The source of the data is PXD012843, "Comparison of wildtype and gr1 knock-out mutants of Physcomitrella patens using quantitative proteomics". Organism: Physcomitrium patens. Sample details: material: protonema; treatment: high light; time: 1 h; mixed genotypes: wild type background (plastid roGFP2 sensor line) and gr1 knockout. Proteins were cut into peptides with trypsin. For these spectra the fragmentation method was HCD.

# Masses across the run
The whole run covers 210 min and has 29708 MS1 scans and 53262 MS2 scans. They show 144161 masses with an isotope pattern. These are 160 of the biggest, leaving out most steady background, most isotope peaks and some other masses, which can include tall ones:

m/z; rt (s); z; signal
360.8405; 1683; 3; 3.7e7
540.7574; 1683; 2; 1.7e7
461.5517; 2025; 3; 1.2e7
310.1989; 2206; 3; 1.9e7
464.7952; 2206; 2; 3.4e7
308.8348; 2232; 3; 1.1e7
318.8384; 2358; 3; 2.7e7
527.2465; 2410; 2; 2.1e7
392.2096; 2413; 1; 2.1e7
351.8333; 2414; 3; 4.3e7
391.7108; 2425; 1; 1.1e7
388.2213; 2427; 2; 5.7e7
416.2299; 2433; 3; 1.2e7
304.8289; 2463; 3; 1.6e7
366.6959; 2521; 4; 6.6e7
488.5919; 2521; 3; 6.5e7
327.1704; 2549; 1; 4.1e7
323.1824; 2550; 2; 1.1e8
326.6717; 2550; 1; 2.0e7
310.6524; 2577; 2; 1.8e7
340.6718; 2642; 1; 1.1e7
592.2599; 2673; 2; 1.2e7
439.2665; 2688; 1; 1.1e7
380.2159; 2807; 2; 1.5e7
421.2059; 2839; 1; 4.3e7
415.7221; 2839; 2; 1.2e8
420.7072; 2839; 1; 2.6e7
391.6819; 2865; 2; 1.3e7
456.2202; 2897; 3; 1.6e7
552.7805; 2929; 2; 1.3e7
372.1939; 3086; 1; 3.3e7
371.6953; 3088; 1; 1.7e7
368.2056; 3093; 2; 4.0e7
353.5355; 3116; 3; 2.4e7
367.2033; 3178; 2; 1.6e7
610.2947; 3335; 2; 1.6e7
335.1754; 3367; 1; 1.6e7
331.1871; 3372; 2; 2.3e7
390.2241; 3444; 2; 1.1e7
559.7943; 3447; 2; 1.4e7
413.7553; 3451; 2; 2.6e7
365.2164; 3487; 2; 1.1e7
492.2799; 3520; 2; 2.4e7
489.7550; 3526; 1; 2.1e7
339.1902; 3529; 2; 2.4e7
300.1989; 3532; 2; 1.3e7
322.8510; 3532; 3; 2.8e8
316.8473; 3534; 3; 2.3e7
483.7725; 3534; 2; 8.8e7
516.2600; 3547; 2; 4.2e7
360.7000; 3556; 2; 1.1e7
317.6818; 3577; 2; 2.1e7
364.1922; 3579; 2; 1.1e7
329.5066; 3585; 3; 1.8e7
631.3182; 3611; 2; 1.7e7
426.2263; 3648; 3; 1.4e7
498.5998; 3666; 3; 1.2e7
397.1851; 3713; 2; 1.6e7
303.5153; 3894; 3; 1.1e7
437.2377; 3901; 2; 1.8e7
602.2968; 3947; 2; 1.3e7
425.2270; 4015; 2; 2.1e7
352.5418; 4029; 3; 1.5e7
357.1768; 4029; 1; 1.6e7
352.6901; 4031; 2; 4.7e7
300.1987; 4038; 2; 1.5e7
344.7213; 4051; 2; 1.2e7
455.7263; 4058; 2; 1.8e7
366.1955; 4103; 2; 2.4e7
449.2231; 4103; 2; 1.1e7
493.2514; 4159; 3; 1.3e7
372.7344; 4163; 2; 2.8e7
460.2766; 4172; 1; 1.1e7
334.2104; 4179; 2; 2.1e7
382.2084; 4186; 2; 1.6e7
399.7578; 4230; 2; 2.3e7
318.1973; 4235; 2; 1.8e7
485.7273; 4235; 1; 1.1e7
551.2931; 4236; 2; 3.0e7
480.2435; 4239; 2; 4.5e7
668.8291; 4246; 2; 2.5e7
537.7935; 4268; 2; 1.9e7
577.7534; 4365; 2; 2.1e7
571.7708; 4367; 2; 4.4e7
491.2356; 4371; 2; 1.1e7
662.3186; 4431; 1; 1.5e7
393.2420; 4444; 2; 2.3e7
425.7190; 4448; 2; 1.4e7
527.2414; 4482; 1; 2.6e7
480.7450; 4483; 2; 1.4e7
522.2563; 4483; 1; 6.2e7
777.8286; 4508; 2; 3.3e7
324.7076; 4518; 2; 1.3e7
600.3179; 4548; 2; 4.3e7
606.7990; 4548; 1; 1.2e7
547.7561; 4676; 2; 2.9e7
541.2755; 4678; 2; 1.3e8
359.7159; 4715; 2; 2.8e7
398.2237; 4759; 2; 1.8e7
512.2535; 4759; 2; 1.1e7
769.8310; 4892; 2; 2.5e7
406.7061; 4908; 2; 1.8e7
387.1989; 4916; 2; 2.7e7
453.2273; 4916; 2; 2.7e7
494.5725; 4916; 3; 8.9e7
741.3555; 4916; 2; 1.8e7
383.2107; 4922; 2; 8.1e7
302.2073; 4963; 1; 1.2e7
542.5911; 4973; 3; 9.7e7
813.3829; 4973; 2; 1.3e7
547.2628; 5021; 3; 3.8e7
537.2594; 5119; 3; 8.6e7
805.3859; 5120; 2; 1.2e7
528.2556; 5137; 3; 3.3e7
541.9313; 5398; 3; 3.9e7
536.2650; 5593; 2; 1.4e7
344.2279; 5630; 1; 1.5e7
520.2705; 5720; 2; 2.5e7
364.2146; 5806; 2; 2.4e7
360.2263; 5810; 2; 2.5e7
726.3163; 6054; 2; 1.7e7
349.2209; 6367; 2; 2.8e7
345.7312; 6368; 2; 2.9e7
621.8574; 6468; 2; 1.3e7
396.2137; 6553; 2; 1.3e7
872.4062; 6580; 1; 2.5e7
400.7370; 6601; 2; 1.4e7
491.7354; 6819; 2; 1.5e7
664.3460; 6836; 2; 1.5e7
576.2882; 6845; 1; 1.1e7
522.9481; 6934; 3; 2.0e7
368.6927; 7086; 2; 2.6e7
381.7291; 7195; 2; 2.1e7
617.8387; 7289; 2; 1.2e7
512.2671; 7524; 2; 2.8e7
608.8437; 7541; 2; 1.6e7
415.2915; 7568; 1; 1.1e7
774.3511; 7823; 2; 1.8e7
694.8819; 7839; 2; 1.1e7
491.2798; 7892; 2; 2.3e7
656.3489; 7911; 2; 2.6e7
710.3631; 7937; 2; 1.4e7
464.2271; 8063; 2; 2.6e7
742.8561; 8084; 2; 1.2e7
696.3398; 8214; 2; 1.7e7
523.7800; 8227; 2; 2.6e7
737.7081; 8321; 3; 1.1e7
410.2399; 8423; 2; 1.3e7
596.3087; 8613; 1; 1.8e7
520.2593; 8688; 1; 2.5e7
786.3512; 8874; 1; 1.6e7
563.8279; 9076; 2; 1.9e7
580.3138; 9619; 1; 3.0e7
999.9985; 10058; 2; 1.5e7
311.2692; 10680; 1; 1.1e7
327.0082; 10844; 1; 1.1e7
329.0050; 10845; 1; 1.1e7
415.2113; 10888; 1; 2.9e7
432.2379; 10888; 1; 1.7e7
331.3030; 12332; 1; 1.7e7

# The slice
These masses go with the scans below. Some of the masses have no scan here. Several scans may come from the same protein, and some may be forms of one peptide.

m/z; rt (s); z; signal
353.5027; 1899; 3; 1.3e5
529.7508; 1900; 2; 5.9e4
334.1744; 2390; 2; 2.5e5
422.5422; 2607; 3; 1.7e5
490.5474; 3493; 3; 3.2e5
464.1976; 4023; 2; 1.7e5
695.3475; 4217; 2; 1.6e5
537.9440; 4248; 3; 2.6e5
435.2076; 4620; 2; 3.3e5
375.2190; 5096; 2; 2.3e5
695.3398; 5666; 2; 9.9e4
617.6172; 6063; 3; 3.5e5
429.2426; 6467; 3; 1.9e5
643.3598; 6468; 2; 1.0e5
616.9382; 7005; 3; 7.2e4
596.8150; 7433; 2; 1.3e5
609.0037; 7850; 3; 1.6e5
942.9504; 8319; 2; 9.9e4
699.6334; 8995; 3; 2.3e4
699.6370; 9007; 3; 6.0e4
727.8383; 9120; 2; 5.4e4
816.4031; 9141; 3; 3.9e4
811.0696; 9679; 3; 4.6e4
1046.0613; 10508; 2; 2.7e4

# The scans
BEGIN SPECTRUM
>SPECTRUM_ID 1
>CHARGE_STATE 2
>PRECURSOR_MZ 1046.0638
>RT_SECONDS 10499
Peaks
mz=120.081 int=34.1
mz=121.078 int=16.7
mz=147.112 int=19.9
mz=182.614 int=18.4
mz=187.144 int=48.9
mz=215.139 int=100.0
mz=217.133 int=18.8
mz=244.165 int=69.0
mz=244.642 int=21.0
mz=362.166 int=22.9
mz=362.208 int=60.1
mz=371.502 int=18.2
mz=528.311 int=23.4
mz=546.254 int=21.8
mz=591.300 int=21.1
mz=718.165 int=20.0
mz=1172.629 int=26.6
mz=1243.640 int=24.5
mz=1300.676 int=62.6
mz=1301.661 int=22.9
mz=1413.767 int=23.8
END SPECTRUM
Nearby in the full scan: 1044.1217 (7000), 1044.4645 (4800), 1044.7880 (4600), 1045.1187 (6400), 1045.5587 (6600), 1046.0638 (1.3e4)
Top candidate: TIFVDTLGASEDSIINGIPK with an M+1 precursor
Assignment confidence: 0.90
Could also be: none close
Protein: phosphoglucomutase (alpha-D-glucose-1,6-bisphosphate-dependent) (LOC112286951, A0A2K1K231)
Peak labels: 120.08 imm. F | 147.11 y1 | 187.14 a2 | 215.14 b2 | 244.17 y2 | 362.21 b3 | 528.31 y5 | 1172.63 y11 | 1243.64 y12 | 1300.68 y13 | 1413.77 y14

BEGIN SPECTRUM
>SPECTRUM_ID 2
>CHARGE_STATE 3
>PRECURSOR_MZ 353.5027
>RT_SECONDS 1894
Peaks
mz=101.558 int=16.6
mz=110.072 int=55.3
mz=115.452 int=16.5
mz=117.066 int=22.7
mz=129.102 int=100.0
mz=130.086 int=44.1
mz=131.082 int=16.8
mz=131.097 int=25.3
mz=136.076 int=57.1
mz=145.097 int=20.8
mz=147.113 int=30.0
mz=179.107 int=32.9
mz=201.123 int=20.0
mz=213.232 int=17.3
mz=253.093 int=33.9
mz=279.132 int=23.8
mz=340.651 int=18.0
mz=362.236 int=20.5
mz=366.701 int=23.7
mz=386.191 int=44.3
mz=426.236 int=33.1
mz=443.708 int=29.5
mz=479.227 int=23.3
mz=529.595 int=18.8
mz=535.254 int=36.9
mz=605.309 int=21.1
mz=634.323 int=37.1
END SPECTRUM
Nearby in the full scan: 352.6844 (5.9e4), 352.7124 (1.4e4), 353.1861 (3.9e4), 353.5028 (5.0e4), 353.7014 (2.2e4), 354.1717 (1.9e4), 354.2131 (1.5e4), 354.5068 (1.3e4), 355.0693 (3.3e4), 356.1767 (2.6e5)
Top candidate: TADHVLC(+57.02)DK
Assignment confidence: 0.99
Could also be: none close
Protein: Saposin B-type domain-containing protein (LOC112291929, A0A7I4APY3)
Peak labels: 110.07 imm. H | 129.10 y1-H2O | 130.09 y1-NH3 | 145.10 a2 | 147.11 y1 | 386.19 y6^2 | 443.71 y7^2 | 479.23 y8^2 | 535.25 y4 | 634.32 y5

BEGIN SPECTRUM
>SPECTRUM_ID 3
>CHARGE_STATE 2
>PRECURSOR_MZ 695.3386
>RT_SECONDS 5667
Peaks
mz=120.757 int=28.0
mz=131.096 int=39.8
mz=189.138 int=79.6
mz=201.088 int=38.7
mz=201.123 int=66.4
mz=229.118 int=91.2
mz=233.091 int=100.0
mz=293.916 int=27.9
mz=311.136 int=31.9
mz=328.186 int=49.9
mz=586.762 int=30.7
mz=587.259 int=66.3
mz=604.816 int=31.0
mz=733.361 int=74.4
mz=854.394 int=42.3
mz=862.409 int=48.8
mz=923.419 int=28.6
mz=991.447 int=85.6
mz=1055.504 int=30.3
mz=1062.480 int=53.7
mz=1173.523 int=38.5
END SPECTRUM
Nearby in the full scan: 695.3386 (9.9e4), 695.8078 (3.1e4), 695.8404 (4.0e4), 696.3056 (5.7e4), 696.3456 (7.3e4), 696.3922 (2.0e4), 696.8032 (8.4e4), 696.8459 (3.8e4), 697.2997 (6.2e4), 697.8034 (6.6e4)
Top candidate: LDVAEEC(+57.02)LNQAK
Assignment confidence: 0.90
Could also be: none close
Protein: Coatomer subunit beta' (LOC112289137, A9SAN0)
Peak labels: 201.09 internal AE | 201.12 a2 | 229.12 b2 | 328.19 b3 | 733.36 y6 | 862.41 y7 | 991.45 y8 | 1062.48 y9

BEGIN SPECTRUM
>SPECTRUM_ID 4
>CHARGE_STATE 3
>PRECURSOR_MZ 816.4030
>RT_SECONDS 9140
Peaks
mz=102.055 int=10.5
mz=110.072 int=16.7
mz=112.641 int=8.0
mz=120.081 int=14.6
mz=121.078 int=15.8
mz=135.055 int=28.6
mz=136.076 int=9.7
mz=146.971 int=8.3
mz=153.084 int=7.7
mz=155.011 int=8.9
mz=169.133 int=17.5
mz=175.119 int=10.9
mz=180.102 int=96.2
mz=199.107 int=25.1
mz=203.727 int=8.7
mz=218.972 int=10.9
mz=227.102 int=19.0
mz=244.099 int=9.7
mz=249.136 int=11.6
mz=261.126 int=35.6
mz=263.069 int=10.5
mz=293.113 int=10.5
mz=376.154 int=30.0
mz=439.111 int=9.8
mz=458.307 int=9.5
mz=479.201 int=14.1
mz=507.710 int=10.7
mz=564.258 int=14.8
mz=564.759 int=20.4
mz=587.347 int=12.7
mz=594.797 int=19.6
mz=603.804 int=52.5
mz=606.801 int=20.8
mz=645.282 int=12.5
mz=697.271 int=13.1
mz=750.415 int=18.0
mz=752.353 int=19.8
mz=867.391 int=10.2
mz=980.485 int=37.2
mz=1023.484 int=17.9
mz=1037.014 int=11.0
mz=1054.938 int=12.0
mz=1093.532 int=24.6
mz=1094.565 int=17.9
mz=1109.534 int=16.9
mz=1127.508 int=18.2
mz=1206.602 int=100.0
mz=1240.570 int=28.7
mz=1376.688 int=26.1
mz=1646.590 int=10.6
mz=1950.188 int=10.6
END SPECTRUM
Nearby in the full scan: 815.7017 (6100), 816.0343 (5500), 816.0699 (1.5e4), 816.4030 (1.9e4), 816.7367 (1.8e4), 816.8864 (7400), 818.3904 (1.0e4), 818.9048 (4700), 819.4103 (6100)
Top candidate: LM(+15.99)DIDSEHLGIPETEYEAIVR with an M+1 precursor
Assignment confidence: 0.99
Could also be: none close
Protein: DNA sliding clamp PCNA (LOC112290025, A9S3Y9)
Peak labels: 102.06 imm. E | 110.07 imm. H | 136.08 imm. Y | 175.12 y1 | 199.11 internal PE-CO | 227.10 internal PE | 261.13 b2 | 263.07 internal M(+15.99)D | 293.11 internal EY | 376.15 b3 | 458.31 y4 | 479.20 b8^2 | 564.26 b10^2 | 564.76 b10^2+i | 587.35 y5 | 594.80 y10-H2O^2 | 603.80 y10^2 | 750.42 y6 | 1093.53 y19^2 | 1109.53 y9 | 1127.51 b10 | 1206.60 y10 | 1240.57 b11 | 1376.69 y12

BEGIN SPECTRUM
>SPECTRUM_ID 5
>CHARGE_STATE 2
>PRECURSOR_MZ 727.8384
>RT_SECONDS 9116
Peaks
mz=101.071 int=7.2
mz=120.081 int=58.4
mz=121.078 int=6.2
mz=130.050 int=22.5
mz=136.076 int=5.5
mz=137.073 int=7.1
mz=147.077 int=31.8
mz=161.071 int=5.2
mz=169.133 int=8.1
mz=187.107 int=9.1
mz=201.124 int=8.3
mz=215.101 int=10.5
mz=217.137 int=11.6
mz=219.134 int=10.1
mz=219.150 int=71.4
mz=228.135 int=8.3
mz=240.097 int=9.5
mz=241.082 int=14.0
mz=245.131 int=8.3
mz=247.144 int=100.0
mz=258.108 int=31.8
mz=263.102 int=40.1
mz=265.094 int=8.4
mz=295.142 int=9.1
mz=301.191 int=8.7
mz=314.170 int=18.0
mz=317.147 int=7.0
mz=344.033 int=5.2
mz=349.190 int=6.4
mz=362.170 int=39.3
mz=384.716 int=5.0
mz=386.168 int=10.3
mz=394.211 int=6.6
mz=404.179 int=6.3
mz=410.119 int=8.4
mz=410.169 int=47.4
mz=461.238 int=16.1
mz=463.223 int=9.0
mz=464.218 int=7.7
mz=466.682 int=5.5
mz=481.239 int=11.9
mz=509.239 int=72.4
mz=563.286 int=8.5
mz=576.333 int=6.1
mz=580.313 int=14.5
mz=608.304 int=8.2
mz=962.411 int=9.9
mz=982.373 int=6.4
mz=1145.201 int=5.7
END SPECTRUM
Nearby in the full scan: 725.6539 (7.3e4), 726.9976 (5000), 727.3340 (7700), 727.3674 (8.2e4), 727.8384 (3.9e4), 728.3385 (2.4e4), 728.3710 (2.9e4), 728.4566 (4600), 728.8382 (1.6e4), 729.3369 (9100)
Top candidate: none found

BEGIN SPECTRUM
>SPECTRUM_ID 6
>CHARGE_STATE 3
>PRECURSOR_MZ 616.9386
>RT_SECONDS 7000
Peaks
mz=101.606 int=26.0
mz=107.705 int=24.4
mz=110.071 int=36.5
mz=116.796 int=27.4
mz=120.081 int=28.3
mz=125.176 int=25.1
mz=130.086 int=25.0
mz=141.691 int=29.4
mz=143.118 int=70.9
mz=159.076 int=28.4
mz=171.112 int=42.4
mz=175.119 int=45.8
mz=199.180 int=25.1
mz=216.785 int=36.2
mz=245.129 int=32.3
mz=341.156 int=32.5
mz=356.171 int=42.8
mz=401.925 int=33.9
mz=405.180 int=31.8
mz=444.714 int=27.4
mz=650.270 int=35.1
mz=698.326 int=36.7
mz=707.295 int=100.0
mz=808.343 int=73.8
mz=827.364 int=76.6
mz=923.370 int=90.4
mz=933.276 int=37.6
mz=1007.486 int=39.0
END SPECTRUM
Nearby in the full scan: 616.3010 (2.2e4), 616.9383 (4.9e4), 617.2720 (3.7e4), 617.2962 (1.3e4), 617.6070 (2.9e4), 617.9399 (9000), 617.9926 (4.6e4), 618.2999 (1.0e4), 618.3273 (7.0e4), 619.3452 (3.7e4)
Top candidate: FAHLGGDEVDTGC(+57.02)WER
Assignment confidence: 0.99
Could also be: none close
Protein: Beta-hexosaminidase (LOC112289256, A0A2K1JR56)
Peak labels: 110.07 imm. H | 120.08 imm. F | 143.12 internal LG-CO | 159.08 internal TG | 171.11 internal LG | 175.12 y1 | 356.17 b3 | 405.18 b8-H2O^2 | 650.27 y4 | 698.33 b7 | 707.30 y5 | 808.34 y6 | 827.36 b8 | 923.37 y7

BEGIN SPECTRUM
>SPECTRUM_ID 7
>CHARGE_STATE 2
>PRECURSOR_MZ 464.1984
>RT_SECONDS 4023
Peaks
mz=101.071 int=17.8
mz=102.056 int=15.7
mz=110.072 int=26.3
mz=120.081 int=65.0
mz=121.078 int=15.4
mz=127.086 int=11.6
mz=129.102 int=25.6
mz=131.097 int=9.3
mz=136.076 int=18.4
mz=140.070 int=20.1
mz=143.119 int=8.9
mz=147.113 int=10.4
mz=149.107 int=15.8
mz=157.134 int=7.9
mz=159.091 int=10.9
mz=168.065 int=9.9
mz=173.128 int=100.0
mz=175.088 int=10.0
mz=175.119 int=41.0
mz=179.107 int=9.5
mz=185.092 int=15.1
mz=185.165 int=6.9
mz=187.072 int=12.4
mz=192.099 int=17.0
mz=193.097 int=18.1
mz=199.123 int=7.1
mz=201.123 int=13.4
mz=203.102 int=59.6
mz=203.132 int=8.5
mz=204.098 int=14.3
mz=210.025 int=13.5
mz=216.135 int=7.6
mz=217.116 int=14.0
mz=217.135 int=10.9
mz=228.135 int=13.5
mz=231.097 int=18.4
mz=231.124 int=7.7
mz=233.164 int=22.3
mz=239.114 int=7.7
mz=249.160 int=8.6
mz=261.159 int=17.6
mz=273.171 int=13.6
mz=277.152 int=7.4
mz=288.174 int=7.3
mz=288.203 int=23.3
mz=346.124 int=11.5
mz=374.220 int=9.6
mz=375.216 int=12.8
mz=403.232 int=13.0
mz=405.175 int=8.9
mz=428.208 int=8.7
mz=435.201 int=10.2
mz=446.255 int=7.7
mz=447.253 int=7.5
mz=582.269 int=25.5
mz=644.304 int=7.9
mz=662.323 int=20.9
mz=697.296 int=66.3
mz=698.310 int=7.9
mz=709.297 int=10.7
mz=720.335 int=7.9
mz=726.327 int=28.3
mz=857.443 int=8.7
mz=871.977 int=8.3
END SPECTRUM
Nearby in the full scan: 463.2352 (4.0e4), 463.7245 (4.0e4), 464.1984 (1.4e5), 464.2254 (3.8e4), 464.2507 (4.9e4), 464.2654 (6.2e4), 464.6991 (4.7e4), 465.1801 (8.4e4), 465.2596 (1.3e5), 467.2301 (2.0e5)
Top candidate: TEDFMER
Assignment confidence: 0.90
Could also be: none close
Protein: Enoyl reductase (ER) domain-containing protein (LOC112289939, A9SWH3)
Peak labels: 102.06 imm. E | 120.08 imm. F | 175.12 y1 | 203.10 a2 | 231.10 b2 | 346.12 b3 | 435.20 y3 | 582.27 y4 | 697.30 y5

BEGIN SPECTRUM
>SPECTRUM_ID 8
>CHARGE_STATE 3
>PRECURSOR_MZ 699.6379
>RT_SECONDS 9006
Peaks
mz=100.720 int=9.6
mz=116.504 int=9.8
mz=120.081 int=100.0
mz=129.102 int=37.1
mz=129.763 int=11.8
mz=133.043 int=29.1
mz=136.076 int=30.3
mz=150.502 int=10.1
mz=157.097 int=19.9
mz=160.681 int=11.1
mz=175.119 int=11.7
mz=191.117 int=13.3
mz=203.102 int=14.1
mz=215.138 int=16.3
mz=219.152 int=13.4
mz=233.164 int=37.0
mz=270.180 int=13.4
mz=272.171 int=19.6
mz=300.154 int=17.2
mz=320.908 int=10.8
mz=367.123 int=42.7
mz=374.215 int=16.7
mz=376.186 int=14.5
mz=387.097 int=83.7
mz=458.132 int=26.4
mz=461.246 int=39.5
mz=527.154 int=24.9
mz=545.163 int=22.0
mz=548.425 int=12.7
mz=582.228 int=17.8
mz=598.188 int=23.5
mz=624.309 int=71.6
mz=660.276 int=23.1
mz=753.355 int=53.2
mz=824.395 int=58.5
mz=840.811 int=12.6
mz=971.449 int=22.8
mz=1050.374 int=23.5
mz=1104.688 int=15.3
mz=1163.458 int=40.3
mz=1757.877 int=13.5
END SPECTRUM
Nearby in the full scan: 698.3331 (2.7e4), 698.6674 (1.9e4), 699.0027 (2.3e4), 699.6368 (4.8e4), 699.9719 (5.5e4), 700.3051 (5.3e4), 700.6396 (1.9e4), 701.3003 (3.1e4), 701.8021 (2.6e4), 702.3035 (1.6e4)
Top candidate: GVLFDMDGVLC(+57.02)DSEHC(+57.02)SR
Assignment confidence: 0.90
Could also be: none close
Protein: Thioredoxin domain-containing protein (LOC112275107, A0A2K1INI9)
Peak labels: 120.08 imm. F | 129.10 a2 | 133.04 imm. C(cam) | 157.10 b2 | 175.12 y1 | 270.18 b3 | 376.19 internal LFD | 582.23 y9^2 | 660.28 y11^2 | 1050.37 y8 | 1163.46 y9

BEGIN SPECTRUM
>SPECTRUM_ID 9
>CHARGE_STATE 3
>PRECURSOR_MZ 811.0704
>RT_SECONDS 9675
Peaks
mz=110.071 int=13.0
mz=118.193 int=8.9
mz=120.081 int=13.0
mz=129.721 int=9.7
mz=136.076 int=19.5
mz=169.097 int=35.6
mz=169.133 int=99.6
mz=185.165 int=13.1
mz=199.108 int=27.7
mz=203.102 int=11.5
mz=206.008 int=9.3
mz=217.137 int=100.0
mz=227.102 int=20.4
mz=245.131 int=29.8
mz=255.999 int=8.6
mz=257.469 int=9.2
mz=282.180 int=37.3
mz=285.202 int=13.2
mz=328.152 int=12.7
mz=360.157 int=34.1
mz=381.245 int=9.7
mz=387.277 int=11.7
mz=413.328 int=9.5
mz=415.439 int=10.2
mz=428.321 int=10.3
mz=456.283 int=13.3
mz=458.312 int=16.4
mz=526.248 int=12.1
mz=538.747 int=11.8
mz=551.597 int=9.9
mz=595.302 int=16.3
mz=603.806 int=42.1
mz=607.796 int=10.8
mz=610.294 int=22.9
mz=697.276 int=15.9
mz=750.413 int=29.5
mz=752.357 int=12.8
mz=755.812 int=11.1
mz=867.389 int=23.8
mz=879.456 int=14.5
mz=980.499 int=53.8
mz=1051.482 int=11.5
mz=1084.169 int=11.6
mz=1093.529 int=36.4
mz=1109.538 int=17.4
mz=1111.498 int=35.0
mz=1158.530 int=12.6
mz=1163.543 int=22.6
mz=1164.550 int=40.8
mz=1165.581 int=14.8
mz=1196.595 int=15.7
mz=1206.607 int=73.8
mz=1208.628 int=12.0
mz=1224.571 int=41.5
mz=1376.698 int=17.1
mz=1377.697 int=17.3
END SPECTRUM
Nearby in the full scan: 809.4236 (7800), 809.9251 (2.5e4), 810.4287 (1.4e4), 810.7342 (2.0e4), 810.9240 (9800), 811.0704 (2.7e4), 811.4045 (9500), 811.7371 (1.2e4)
Top candidate: LMDIDSEHLGIPETEYEAIVR with an M+1 precursor
Assignment confidence: 0.99
Could also be: none close
Protein: DNA sliding clamp PCNA (LOC112290025, A9S3Y9)
Peak labels: 110.07 imm. H | 136.08 imm. Y | 199.11 internal PE-CO | 217.14 a2 | 227.10 internal PE | 245.13 b2 | 360.16 b3 | 381.25 internal LGIP | 387.28 y3 | 458.31 y4 | 595.30 y10-NH3^2 | 603.81 y10^2 | 750.41 y6 | 879.46 y7 | 980.50 y8 | 1093.53 y19^2 | 1109.54 y9 | 1111.50 b10 | 1196.60 a11 | 1206.61 y10 | 1224.57 b11 | 1376.70 y12 | 1377.70 y12+i

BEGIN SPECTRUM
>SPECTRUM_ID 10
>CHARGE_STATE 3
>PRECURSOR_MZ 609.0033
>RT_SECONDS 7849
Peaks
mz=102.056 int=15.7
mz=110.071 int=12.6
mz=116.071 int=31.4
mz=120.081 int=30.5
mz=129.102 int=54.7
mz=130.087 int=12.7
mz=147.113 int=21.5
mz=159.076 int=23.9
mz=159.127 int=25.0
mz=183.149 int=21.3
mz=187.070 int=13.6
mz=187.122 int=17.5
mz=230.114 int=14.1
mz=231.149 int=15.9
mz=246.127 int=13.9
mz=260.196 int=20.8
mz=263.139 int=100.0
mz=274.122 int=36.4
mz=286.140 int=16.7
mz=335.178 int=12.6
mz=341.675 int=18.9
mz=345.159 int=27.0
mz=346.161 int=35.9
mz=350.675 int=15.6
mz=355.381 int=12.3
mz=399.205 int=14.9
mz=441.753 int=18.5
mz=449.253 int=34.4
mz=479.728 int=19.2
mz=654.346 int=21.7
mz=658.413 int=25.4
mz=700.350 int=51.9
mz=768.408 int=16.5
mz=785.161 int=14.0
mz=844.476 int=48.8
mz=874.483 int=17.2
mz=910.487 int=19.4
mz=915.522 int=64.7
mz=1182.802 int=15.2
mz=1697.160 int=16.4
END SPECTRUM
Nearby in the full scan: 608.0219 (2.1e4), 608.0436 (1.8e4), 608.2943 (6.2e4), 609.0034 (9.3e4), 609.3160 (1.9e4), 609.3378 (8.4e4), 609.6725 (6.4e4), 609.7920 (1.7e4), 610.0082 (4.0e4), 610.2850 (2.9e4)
Top candidate: LKEVDDPIAGEGEVLIK
Assignment confidence: 0.90
Could also be: none close
Protein: Enoyl reductase (ER) domain-containing protein (LOC112289939, A9SWH3)
Peak labels: 102.06 imm. E | 129.10 y1-H2O | 130.09 y1-NH3 | 147.11 y1 | 260.20 y2 | 286.14 internal GEV | 341.68 b6-H2O^2 | 350.68 b6^2 | 399.21 b7^2 | 449.25 y9-H2O^2 | 658.41 y6 | 700.35 b6 | 844.48 y8 | 910.49 b8 | 915.52 y9

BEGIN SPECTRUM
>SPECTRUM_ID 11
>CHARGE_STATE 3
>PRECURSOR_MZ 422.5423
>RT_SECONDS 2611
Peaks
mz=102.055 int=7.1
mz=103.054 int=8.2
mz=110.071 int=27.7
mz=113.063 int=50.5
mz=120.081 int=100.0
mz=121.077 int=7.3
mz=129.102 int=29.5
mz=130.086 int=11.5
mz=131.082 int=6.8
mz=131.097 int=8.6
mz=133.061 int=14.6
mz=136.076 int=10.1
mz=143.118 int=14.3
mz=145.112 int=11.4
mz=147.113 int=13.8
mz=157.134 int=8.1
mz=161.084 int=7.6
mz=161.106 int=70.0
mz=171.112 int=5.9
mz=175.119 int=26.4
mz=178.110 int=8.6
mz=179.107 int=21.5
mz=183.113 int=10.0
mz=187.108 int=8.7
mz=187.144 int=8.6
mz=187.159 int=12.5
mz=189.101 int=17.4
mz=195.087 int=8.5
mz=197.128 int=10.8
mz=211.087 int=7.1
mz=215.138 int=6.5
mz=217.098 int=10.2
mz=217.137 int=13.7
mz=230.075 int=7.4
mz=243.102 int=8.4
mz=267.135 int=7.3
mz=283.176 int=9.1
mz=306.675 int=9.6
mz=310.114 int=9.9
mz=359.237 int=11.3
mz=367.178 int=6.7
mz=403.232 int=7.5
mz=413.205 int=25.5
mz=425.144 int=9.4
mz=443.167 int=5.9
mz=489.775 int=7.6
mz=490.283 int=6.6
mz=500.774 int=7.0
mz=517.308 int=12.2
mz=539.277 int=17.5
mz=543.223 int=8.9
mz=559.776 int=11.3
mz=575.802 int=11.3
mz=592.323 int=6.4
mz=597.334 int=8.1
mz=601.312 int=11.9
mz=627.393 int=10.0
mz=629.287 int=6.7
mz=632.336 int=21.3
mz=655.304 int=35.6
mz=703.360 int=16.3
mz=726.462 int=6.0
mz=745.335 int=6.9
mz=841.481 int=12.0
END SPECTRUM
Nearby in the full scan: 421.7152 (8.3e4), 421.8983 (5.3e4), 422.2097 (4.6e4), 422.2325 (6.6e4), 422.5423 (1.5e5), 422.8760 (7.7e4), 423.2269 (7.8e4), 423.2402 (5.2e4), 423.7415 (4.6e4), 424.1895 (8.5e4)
Top candidate: FDNEKDSAAIR
Assignment confidence: 0.80
Could also be: none close
Protein: Thioredoxin domain-containing protein (LOC112275107, A0A2K1INI9), if the peptide is right
Peak labels: 102.06 imm. E | 120.08 imm. F | 175.12 y1 | 359.24 y3 | 517.31 y5 | 559.78 y10^2 | 632.34 y6

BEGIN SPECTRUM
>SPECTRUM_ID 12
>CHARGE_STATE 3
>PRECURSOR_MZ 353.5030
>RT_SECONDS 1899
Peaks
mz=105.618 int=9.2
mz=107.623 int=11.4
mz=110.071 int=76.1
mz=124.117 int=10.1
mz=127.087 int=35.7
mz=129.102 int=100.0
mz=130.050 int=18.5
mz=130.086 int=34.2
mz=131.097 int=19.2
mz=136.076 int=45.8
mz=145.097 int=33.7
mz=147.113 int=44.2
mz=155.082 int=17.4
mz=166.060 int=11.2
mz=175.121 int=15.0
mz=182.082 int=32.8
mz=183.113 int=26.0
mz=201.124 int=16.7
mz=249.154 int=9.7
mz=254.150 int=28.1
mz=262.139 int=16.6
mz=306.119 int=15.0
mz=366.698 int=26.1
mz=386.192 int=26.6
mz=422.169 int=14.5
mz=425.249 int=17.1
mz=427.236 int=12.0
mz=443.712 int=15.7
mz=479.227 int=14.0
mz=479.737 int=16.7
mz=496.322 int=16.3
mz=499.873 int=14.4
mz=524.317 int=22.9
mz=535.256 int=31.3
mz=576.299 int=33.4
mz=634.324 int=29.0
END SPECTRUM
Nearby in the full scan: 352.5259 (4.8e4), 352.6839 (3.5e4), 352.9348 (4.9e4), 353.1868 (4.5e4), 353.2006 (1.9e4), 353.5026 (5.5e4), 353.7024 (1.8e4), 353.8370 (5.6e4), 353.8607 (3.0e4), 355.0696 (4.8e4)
Same precursor as scan 2 and at about the same time. The peaks in common include that scan's y1, y4, y5, y6^2, y7^2 and y8^2.
Top candidate: TADHVLC(+57.02)DK
Assignment confidence: 0.99
Could also be: none close
Protein: Saposin B-type domain-containing protein (LOC112291929, A0A7I4APY3)
Peak labels: 110.07 imm. H | 129.10 y1-H2O | 130.09 y1-NH3 | 145.10 a2 | 147.11 y1 | 155.08 b2-H2O | 262.14 y2 | 386.19 y6^2 | 422.17 y3 | 443.71 y7^2 | 479.23 y8^2 | 535.26 y4 | 634.32 y5

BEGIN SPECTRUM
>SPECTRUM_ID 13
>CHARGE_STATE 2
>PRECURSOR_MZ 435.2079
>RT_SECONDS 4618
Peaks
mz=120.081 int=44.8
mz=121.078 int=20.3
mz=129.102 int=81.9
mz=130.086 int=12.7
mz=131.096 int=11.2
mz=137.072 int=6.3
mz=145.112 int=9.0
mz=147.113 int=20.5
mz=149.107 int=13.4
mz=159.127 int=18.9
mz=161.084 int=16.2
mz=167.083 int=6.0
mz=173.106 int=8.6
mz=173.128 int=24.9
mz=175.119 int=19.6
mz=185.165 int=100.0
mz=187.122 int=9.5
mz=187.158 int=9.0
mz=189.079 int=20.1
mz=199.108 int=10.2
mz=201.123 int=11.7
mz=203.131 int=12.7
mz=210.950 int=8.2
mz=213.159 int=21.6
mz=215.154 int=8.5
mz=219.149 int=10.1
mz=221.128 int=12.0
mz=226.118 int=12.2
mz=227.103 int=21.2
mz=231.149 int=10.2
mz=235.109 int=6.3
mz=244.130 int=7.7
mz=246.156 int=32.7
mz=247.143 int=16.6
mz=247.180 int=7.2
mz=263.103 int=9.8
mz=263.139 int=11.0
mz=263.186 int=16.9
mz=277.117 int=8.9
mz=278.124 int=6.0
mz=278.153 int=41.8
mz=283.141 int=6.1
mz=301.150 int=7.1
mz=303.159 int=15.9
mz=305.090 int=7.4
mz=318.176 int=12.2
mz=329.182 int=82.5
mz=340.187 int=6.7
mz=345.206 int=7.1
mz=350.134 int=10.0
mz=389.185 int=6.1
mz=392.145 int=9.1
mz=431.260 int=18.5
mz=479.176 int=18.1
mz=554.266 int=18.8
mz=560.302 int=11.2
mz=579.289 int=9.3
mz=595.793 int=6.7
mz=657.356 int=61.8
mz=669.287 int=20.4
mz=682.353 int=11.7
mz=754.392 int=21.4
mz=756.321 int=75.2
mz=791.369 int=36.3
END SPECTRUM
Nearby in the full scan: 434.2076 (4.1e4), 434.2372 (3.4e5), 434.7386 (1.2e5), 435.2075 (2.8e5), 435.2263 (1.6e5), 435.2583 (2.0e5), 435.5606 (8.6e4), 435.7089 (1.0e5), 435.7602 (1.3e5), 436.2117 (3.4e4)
Top candidate: ISDFEMK
Assignment confidence: 0.98
Could also be: none close
Protein: DNA sliding clamp PCNA (LOC112290025, A9S3Y9)
Peak labels: 120.08 imm. F | 129.10 y1-H2O | 130.09 y1-NH3 | 147.11 y1 | 173.13 a2 | 201.12 b2 | 278.15 y2 | 350.13 internal SDF | 389.19 y3-H2O | 392.15 internal DFE | 479.18 internal SDFE | 554.27 y4 | 669.29 y5 | 756.32 y6

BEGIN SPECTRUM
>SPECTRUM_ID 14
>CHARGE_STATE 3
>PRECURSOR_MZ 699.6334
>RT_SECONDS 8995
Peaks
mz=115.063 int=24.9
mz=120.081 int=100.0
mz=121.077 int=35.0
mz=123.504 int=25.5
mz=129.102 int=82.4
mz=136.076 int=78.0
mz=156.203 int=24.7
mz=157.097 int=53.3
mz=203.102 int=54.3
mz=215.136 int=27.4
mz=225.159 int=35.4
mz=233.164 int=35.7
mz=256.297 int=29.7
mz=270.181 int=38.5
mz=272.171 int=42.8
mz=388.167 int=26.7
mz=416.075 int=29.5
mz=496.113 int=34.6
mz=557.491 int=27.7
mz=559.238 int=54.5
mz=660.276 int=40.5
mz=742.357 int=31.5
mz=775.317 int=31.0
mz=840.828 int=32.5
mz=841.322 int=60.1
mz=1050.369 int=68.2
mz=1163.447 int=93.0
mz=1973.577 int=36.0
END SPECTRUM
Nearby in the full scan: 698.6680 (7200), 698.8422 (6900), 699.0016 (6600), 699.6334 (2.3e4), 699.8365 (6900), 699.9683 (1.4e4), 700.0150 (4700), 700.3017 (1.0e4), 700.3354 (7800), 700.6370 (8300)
The same precursor as scan 8 and at about the same time. Shared peaks include scan 8's b2, b3, y8, y9 and y11^2.
Top candidate: GVLFDMDGVLC(+57.02)DSEHC(+57.02)SR
Assignment confidence: 0.90
Could also be: none close
Protein: Thioredoxin domain-containing protein (LOC112275107, A0A2K1INI9)
Peak labels: 120.08 imm. F | 129.10 a2 | 157.10 b2 | 270.18 b3 | 388.17 y6^2 | 559.24 y4 | 660.28 y11^2 | 775.32 y6 | 840.83 y14^2 | 841.32 y14^2+i | 1050.37 y8 | 1163.45 y9

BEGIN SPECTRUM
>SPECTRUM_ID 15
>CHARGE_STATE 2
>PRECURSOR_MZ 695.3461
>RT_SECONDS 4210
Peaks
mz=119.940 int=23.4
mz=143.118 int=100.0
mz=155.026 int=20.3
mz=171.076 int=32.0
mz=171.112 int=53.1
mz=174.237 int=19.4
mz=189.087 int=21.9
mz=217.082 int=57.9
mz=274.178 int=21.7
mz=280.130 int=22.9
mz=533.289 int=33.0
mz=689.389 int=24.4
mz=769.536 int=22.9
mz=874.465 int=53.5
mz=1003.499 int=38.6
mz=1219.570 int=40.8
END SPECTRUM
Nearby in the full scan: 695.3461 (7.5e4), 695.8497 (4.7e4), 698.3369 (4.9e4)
Top candidate: AVSEEGQGVSIADK
Assignment confidence: 0.90
Could also be: none close
Protein: Thioredoxin domain-containing protein (LOC112275107, A0A2K1INI9)
Peak labels: 143.12 a2 | 171.11 b2 | 189.09 internal SE-CO | 217.08 internal SE | 533.29 y5 | 689.39 y7 | 874.47 y9 | 1003.50 y10 | 1219.57 y12

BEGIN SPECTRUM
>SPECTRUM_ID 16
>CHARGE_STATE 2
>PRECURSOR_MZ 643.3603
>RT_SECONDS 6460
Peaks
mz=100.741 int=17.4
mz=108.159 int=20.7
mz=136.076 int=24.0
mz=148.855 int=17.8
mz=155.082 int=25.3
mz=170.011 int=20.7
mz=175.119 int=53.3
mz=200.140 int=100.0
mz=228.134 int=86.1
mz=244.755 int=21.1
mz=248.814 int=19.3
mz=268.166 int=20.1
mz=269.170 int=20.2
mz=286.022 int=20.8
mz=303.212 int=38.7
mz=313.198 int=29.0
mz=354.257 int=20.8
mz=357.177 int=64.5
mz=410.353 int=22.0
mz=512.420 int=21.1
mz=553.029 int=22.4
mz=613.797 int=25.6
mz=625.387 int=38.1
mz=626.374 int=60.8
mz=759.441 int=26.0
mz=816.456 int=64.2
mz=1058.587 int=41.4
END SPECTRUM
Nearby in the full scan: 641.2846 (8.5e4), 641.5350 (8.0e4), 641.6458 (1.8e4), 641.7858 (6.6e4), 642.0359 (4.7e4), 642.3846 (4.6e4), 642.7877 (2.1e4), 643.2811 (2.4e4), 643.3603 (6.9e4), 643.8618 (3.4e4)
Top candidate: NIEIGIIDDKR
Assignment confidence: 0.99
Could also be: none close
Protein: Proteasome subunit alpha type (LOC112288281, A9SAY6)
Peak labels: 175.12 y1 | 200.14 a2 | 228.13 b2 | 303.21 y2 | 357.18 b3 | 759.44 y6 | 816.46 y7 | 1058.59 y9

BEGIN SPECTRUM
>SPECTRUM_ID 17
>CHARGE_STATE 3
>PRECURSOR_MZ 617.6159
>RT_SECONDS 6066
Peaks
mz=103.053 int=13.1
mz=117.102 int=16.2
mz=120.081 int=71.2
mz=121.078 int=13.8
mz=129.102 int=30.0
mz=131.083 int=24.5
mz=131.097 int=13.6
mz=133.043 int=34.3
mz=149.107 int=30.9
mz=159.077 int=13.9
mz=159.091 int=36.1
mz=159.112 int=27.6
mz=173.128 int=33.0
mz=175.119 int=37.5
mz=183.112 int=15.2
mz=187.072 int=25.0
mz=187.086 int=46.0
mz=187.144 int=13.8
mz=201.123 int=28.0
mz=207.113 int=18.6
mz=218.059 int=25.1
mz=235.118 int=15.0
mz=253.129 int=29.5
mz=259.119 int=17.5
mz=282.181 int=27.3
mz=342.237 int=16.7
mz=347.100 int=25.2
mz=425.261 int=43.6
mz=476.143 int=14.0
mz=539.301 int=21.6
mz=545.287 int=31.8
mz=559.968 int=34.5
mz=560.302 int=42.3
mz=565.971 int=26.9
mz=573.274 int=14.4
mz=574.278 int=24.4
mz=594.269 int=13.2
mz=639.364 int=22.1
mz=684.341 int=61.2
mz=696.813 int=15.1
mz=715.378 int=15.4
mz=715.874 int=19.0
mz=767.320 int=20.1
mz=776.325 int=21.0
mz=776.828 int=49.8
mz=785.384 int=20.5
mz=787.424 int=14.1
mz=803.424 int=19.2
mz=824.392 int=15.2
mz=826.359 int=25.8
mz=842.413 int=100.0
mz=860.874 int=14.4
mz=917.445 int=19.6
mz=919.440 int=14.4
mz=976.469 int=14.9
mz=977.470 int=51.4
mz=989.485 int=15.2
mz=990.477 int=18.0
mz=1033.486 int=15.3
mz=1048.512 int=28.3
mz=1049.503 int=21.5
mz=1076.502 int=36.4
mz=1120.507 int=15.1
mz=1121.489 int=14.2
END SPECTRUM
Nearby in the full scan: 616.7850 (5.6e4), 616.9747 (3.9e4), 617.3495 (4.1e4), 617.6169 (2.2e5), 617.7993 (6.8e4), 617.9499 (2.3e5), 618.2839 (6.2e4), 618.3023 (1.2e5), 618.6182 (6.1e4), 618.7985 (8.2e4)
Top candidate: LSVC(+57.02)GEESFGTGSDHIR
Assignment confidence: 0.99
Could also be: none close
Protein: phosphoglucomutase (alpha-D-glucose-1,6-bisphosphate-dependent) (LOC112286951, A0A2K1K231)
Peak labels: 120.08 imm. F | 133.04 imm. C(cam) | 173.13 a2 | 175.12 y1 | 183.11 b2-H2O | 201.12 b2 | 282.18 b3-H2O | 347.10 internal C(+57.02)GE | 425.26 y3 | 476.14 internal C(+57.02)GEE | 594.27 y11-H2O^2 | 684.34 y6 | 767.32 y14-H2O^2 | 776.33 y14^2 | 785.38 y7 | 824.39 y8-H2O | 842.41 y8 | 860.87 y16-NH3^2 | 989.49 y9 | 1076.50 y10

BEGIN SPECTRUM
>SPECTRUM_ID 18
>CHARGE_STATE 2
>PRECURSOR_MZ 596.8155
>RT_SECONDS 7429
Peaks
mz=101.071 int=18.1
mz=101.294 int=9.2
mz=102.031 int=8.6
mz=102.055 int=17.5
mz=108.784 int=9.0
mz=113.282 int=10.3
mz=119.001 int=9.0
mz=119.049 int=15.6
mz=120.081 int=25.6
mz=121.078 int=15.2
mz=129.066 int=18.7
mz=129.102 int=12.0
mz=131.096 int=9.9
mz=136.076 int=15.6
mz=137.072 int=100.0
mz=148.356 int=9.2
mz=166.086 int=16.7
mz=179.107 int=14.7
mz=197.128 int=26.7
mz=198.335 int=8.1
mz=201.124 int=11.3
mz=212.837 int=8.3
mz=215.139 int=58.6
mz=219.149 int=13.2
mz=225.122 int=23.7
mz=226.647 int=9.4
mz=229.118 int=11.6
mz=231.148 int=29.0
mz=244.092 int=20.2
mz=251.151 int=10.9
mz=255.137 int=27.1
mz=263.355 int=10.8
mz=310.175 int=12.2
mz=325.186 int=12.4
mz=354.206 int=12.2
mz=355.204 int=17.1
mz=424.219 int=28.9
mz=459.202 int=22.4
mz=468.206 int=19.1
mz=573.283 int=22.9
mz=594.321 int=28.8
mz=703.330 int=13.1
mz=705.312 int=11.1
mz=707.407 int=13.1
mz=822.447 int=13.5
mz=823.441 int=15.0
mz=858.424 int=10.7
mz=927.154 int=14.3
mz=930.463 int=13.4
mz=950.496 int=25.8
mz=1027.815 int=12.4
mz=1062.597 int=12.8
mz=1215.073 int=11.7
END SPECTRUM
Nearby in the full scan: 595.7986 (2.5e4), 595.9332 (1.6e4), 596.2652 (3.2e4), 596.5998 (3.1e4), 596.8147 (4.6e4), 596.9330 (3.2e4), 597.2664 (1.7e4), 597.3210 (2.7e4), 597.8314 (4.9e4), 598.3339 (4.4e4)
Top candidate: ELGADIGINYK
Assignment confidence: 0.99
Could also be: none close
Protein: Enoyl reductase (ER) domain-containing protein (LOC112289939, A9SWH3)
Peak labels: 102.06 a1 | 129.10 y1-H2O | 136.08 imm. Y | 215.14 a2 | 225.12 b2-H2O | 244.09 internal GAD | 310.18 y2 | 354.21 y6^2 | 424.22 y3 | 468.21 b5-H2O | 594.32 y5 | 707.41 y6 | 950.50 y9

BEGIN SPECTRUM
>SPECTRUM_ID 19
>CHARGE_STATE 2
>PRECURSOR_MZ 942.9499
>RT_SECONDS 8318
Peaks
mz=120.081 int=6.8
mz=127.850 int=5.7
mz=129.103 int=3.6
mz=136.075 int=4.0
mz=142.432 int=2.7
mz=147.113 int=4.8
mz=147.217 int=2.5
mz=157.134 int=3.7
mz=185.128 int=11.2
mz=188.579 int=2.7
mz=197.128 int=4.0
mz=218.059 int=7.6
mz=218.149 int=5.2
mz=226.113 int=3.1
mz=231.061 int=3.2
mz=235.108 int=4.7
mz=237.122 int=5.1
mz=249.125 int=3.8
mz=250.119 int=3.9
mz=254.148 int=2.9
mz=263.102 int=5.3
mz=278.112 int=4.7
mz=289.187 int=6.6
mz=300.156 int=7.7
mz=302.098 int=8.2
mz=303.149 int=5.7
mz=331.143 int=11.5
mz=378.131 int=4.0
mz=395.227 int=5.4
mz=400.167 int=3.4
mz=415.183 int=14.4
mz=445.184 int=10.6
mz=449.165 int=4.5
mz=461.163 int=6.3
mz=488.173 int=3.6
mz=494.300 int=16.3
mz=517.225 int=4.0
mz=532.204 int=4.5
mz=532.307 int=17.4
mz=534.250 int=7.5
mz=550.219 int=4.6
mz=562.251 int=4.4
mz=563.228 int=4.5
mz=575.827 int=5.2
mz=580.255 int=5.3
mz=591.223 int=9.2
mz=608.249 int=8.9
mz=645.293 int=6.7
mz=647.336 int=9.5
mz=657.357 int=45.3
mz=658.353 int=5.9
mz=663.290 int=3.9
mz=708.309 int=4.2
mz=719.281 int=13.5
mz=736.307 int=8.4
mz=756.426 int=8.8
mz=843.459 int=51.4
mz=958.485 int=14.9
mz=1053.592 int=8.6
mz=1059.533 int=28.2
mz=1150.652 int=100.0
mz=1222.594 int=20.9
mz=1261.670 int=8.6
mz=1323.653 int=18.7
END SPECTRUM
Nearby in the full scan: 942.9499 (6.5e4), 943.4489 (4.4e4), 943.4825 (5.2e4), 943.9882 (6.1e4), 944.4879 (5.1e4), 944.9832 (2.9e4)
Top candidate: LADDFTYTDPVDGSVAAK
Assignment confidence: 0.99
Could also be: none close
Protein: phosphoglucomutase (alpha-D-glucose-1,6-bisphosphate-dependent) (LOC112286951, A0A2K1K231)
Peak labels: 120.08 imm. F | 129.10 y1-H2O | 136.08 imm. Y | 147.11 y1 | 157.13 a2 | 185.13 b2 | 218.15 y2 | 289.19 y3 | 300.16 b3 | 302.10 internal ADD | 378.13 internal DDF | 415.18 b4 | 449.17 internal ADDF | 532.31 y6 | 562.25 b5 | 645.29 b6-H2O | 647.34 y7 | 843.46 y9 | 958.49 y10 | 1059.53 y11 | 1222.59 y12 | 1323.65 y13
Probable co-eluting peptide: C(+57.02)GINYQPPTVVPGGDLAK [z=2] - 218.06 b2 | 331.14 b3 | 445.18 b4 | 608.25 b5 | 657.36 y7 | 736.31 b6 | 756.43 y8 | 1053.59 y11 | 1150.65 y12

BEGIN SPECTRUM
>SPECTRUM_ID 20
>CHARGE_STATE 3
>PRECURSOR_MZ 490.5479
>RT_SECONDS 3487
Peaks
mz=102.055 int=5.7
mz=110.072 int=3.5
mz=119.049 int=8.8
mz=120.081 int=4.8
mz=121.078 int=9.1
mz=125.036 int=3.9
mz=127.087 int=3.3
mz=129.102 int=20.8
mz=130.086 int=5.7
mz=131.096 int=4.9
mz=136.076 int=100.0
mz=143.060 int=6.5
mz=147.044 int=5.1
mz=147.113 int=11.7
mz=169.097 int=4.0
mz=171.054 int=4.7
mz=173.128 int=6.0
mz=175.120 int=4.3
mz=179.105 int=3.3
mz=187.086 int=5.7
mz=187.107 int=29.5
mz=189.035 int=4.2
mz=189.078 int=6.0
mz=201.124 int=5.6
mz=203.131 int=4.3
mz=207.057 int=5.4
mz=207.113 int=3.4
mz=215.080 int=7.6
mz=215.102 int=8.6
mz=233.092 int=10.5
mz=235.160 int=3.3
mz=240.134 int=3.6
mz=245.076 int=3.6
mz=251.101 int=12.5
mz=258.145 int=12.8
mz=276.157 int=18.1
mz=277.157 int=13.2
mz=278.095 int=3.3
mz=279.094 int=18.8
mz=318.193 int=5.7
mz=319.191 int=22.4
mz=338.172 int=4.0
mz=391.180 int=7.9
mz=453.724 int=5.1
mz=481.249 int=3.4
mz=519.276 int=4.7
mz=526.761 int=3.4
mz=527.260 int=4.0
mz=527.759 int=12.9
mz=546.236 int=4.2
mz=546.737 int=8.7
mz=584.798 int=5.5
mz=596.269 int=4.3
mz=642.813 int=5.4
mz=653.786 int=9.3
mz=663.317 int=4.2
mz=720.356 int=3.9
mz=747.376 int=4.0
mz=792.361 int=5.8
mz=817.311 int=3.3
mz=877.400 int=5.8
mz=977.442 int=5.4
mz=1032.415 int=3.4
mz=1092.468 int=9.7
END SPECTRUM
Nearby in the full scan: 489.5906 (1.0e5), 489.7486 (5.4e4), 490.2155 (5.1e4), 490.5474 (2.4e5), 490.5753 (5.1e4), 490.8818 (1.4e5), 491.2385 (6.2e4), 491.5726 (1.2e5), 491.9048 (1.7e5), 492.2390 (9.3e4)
Top candidate: YDVDDDEVKDEK
Assignment confidence: 0.99
Could also be: none close
Protein: Outer envelope membrane protein 7 (PHYPA_024231, A0A2K1IYR6)
Peak labels: 102.06 imm. E | 129.10 y1-H2O | 130.09 y1-NH3 | 136.08 imm. Y | 147.11 y1 | 187.09 y3-H2O^2 | 187.11 internal DV-CO | 215.10 internal DV | 245.08 internal DE | 251.10 a2 | 258.15 y2-H2O | 276.16 y2 | 279.09 b2 | 391.18 y3 | 519.28 y4 | 546.74 y9^2 | 596.27 y10^2 | 653.79 y11^2 | 977.44 y8 | 1092.47 y9

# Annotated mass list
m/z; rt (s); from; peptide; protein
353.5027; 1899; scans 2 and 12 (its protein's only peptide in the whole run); TADHVLC(+57.02)DK; Saposin B-type domain-containing protein (A0A7I4APY3) (rests on one peptide)
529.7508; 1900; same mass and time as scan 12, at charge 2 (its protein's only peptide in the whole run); TADHVLC(+57.02)DK; Saposin B-type domain-containing protein (A0A7I4APY3) (rests on one peptide)
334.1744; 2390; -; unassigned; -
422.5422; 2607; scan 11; FDNEKDSAAIR (uncertain); Thioredoxin domain-containing protein (A0A2K1INI9), if the peptide is right
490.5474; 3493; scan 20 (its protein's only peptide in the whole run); YDVDDDEVKDEK; Outer envelope membrane protein 7 (A0A2K1IYR6) (rests on one peptide)
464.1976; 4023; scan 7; TEDFMER; Enoyl reductase (ER) domain-containing protein (A9SWH3)
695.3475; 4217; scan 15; AVSEEGQGVSIADK; Thioredoxin domain-containing protein (A0A2K1INI9)
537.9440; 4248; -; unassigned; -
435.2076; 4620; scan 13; ISDFEMK; DNA sliding clamp PCNA (A9S3Y9)
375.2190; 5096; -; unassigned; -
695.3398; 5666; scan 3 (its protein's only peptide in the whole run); LDVAEEC(+57.02)LNQAK; Coatomer subunit beta' (A9SAN0) (rests on one peptide)
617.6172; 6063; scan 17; LSVC(+57.02)GEESFGTGSDHIR; phosphoglucomutase (alpha-D-glucose-1,6-bisphosphate-dependent) (A0A2K1K231)
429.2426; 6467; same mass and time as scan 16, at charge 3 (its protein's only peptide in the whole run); NIEIGIIDDKR; Proteasome subunit alpha type (A9SAY6) (rests on one peptide)
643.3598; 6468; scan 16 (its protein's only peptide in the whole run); NIEIGIIDDKR; Proteasome subunit alpha type (A9SAY6) (rests on one peptide)
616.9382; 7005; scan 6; FAHLGGDEVDTGC(+57.02)WER; Beta-hexosaminidase (A0A2K1JR56)
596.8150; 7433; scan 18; ELGADIGINYK; Enoyl reductase (ER) domain-containing protein (A9SWH3)
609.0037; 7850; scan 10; LKEVDDPIAGEGEVLIK; Enoyl reductase (ER) domain-containing protein (A9SWH3)
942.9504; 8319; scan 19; LADDFTYTDPVDGSVAAK; phosphoglucomutase (alpha-D-glucose-1,6-bisphosphate-dependent) (A0A2K1K231)
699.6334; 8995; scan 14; GVLFDMDGVLC(+57.02)DSEHC(+57.02)SR; Thioredoxin domain-containing protein (A0A2K1INI9)
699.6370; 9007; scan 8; GVLFDMDGVLC(+57.02)DSEHC(+57.02)SR; Thioredoxin domain-containing protein (A0A2K1INI9)
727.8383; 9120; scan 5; unassigned; -
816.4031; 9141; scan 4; LM(+15.99)DIDSEHLGIPETEYEAIVR with an M+1 precursor; DNA sliding clamp PCNA (A9S3Y9)
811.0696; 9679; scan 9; LMDIDSEHLGIPETEYEAIVR with an M+1 precursor; DNA sliding clamp PCNA (A9S3Y9)
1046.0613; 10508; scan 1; TIFVDTLGASEDSIINGIPK with an M+1 precursor; phosphoglucomutase (alpha-D-glucose-1,6-bisphosphate-dependent) (A0A2K1K231)

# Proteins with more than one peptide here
- Scans 1, 17 and 19: 3 peptides of phosphoglucomutase (alpha-D-glucose-1,6-bisphosphate-dependent) (LOC112286951, A0A2K1K231). These scans cover residues 303-322, 439-455 and 542-559 of its 634 residues.
- Scans 4, 9 and 13: 2 peptides of DNA sliding clamp PCNA (LOC112290025, A9S3Y9). These scans cover residues 111-138 of its 263 residues.
- Scans 7, 10 and 18: 3 peptides of Enoyl reductase (ER) domain-containing protein (LOC112289939, A9SWH3). These scans cover residues 17-33 and 182-199 of its 328 residues.
- Scans 8, 14 and 15: 2 peptides of Thioredoxin domain-containing protein (LOC112275107, A0A2K1INI9). These scans cover residues 69-82 and 89-106 of its 1083 residues. Scan 11 may belong here too.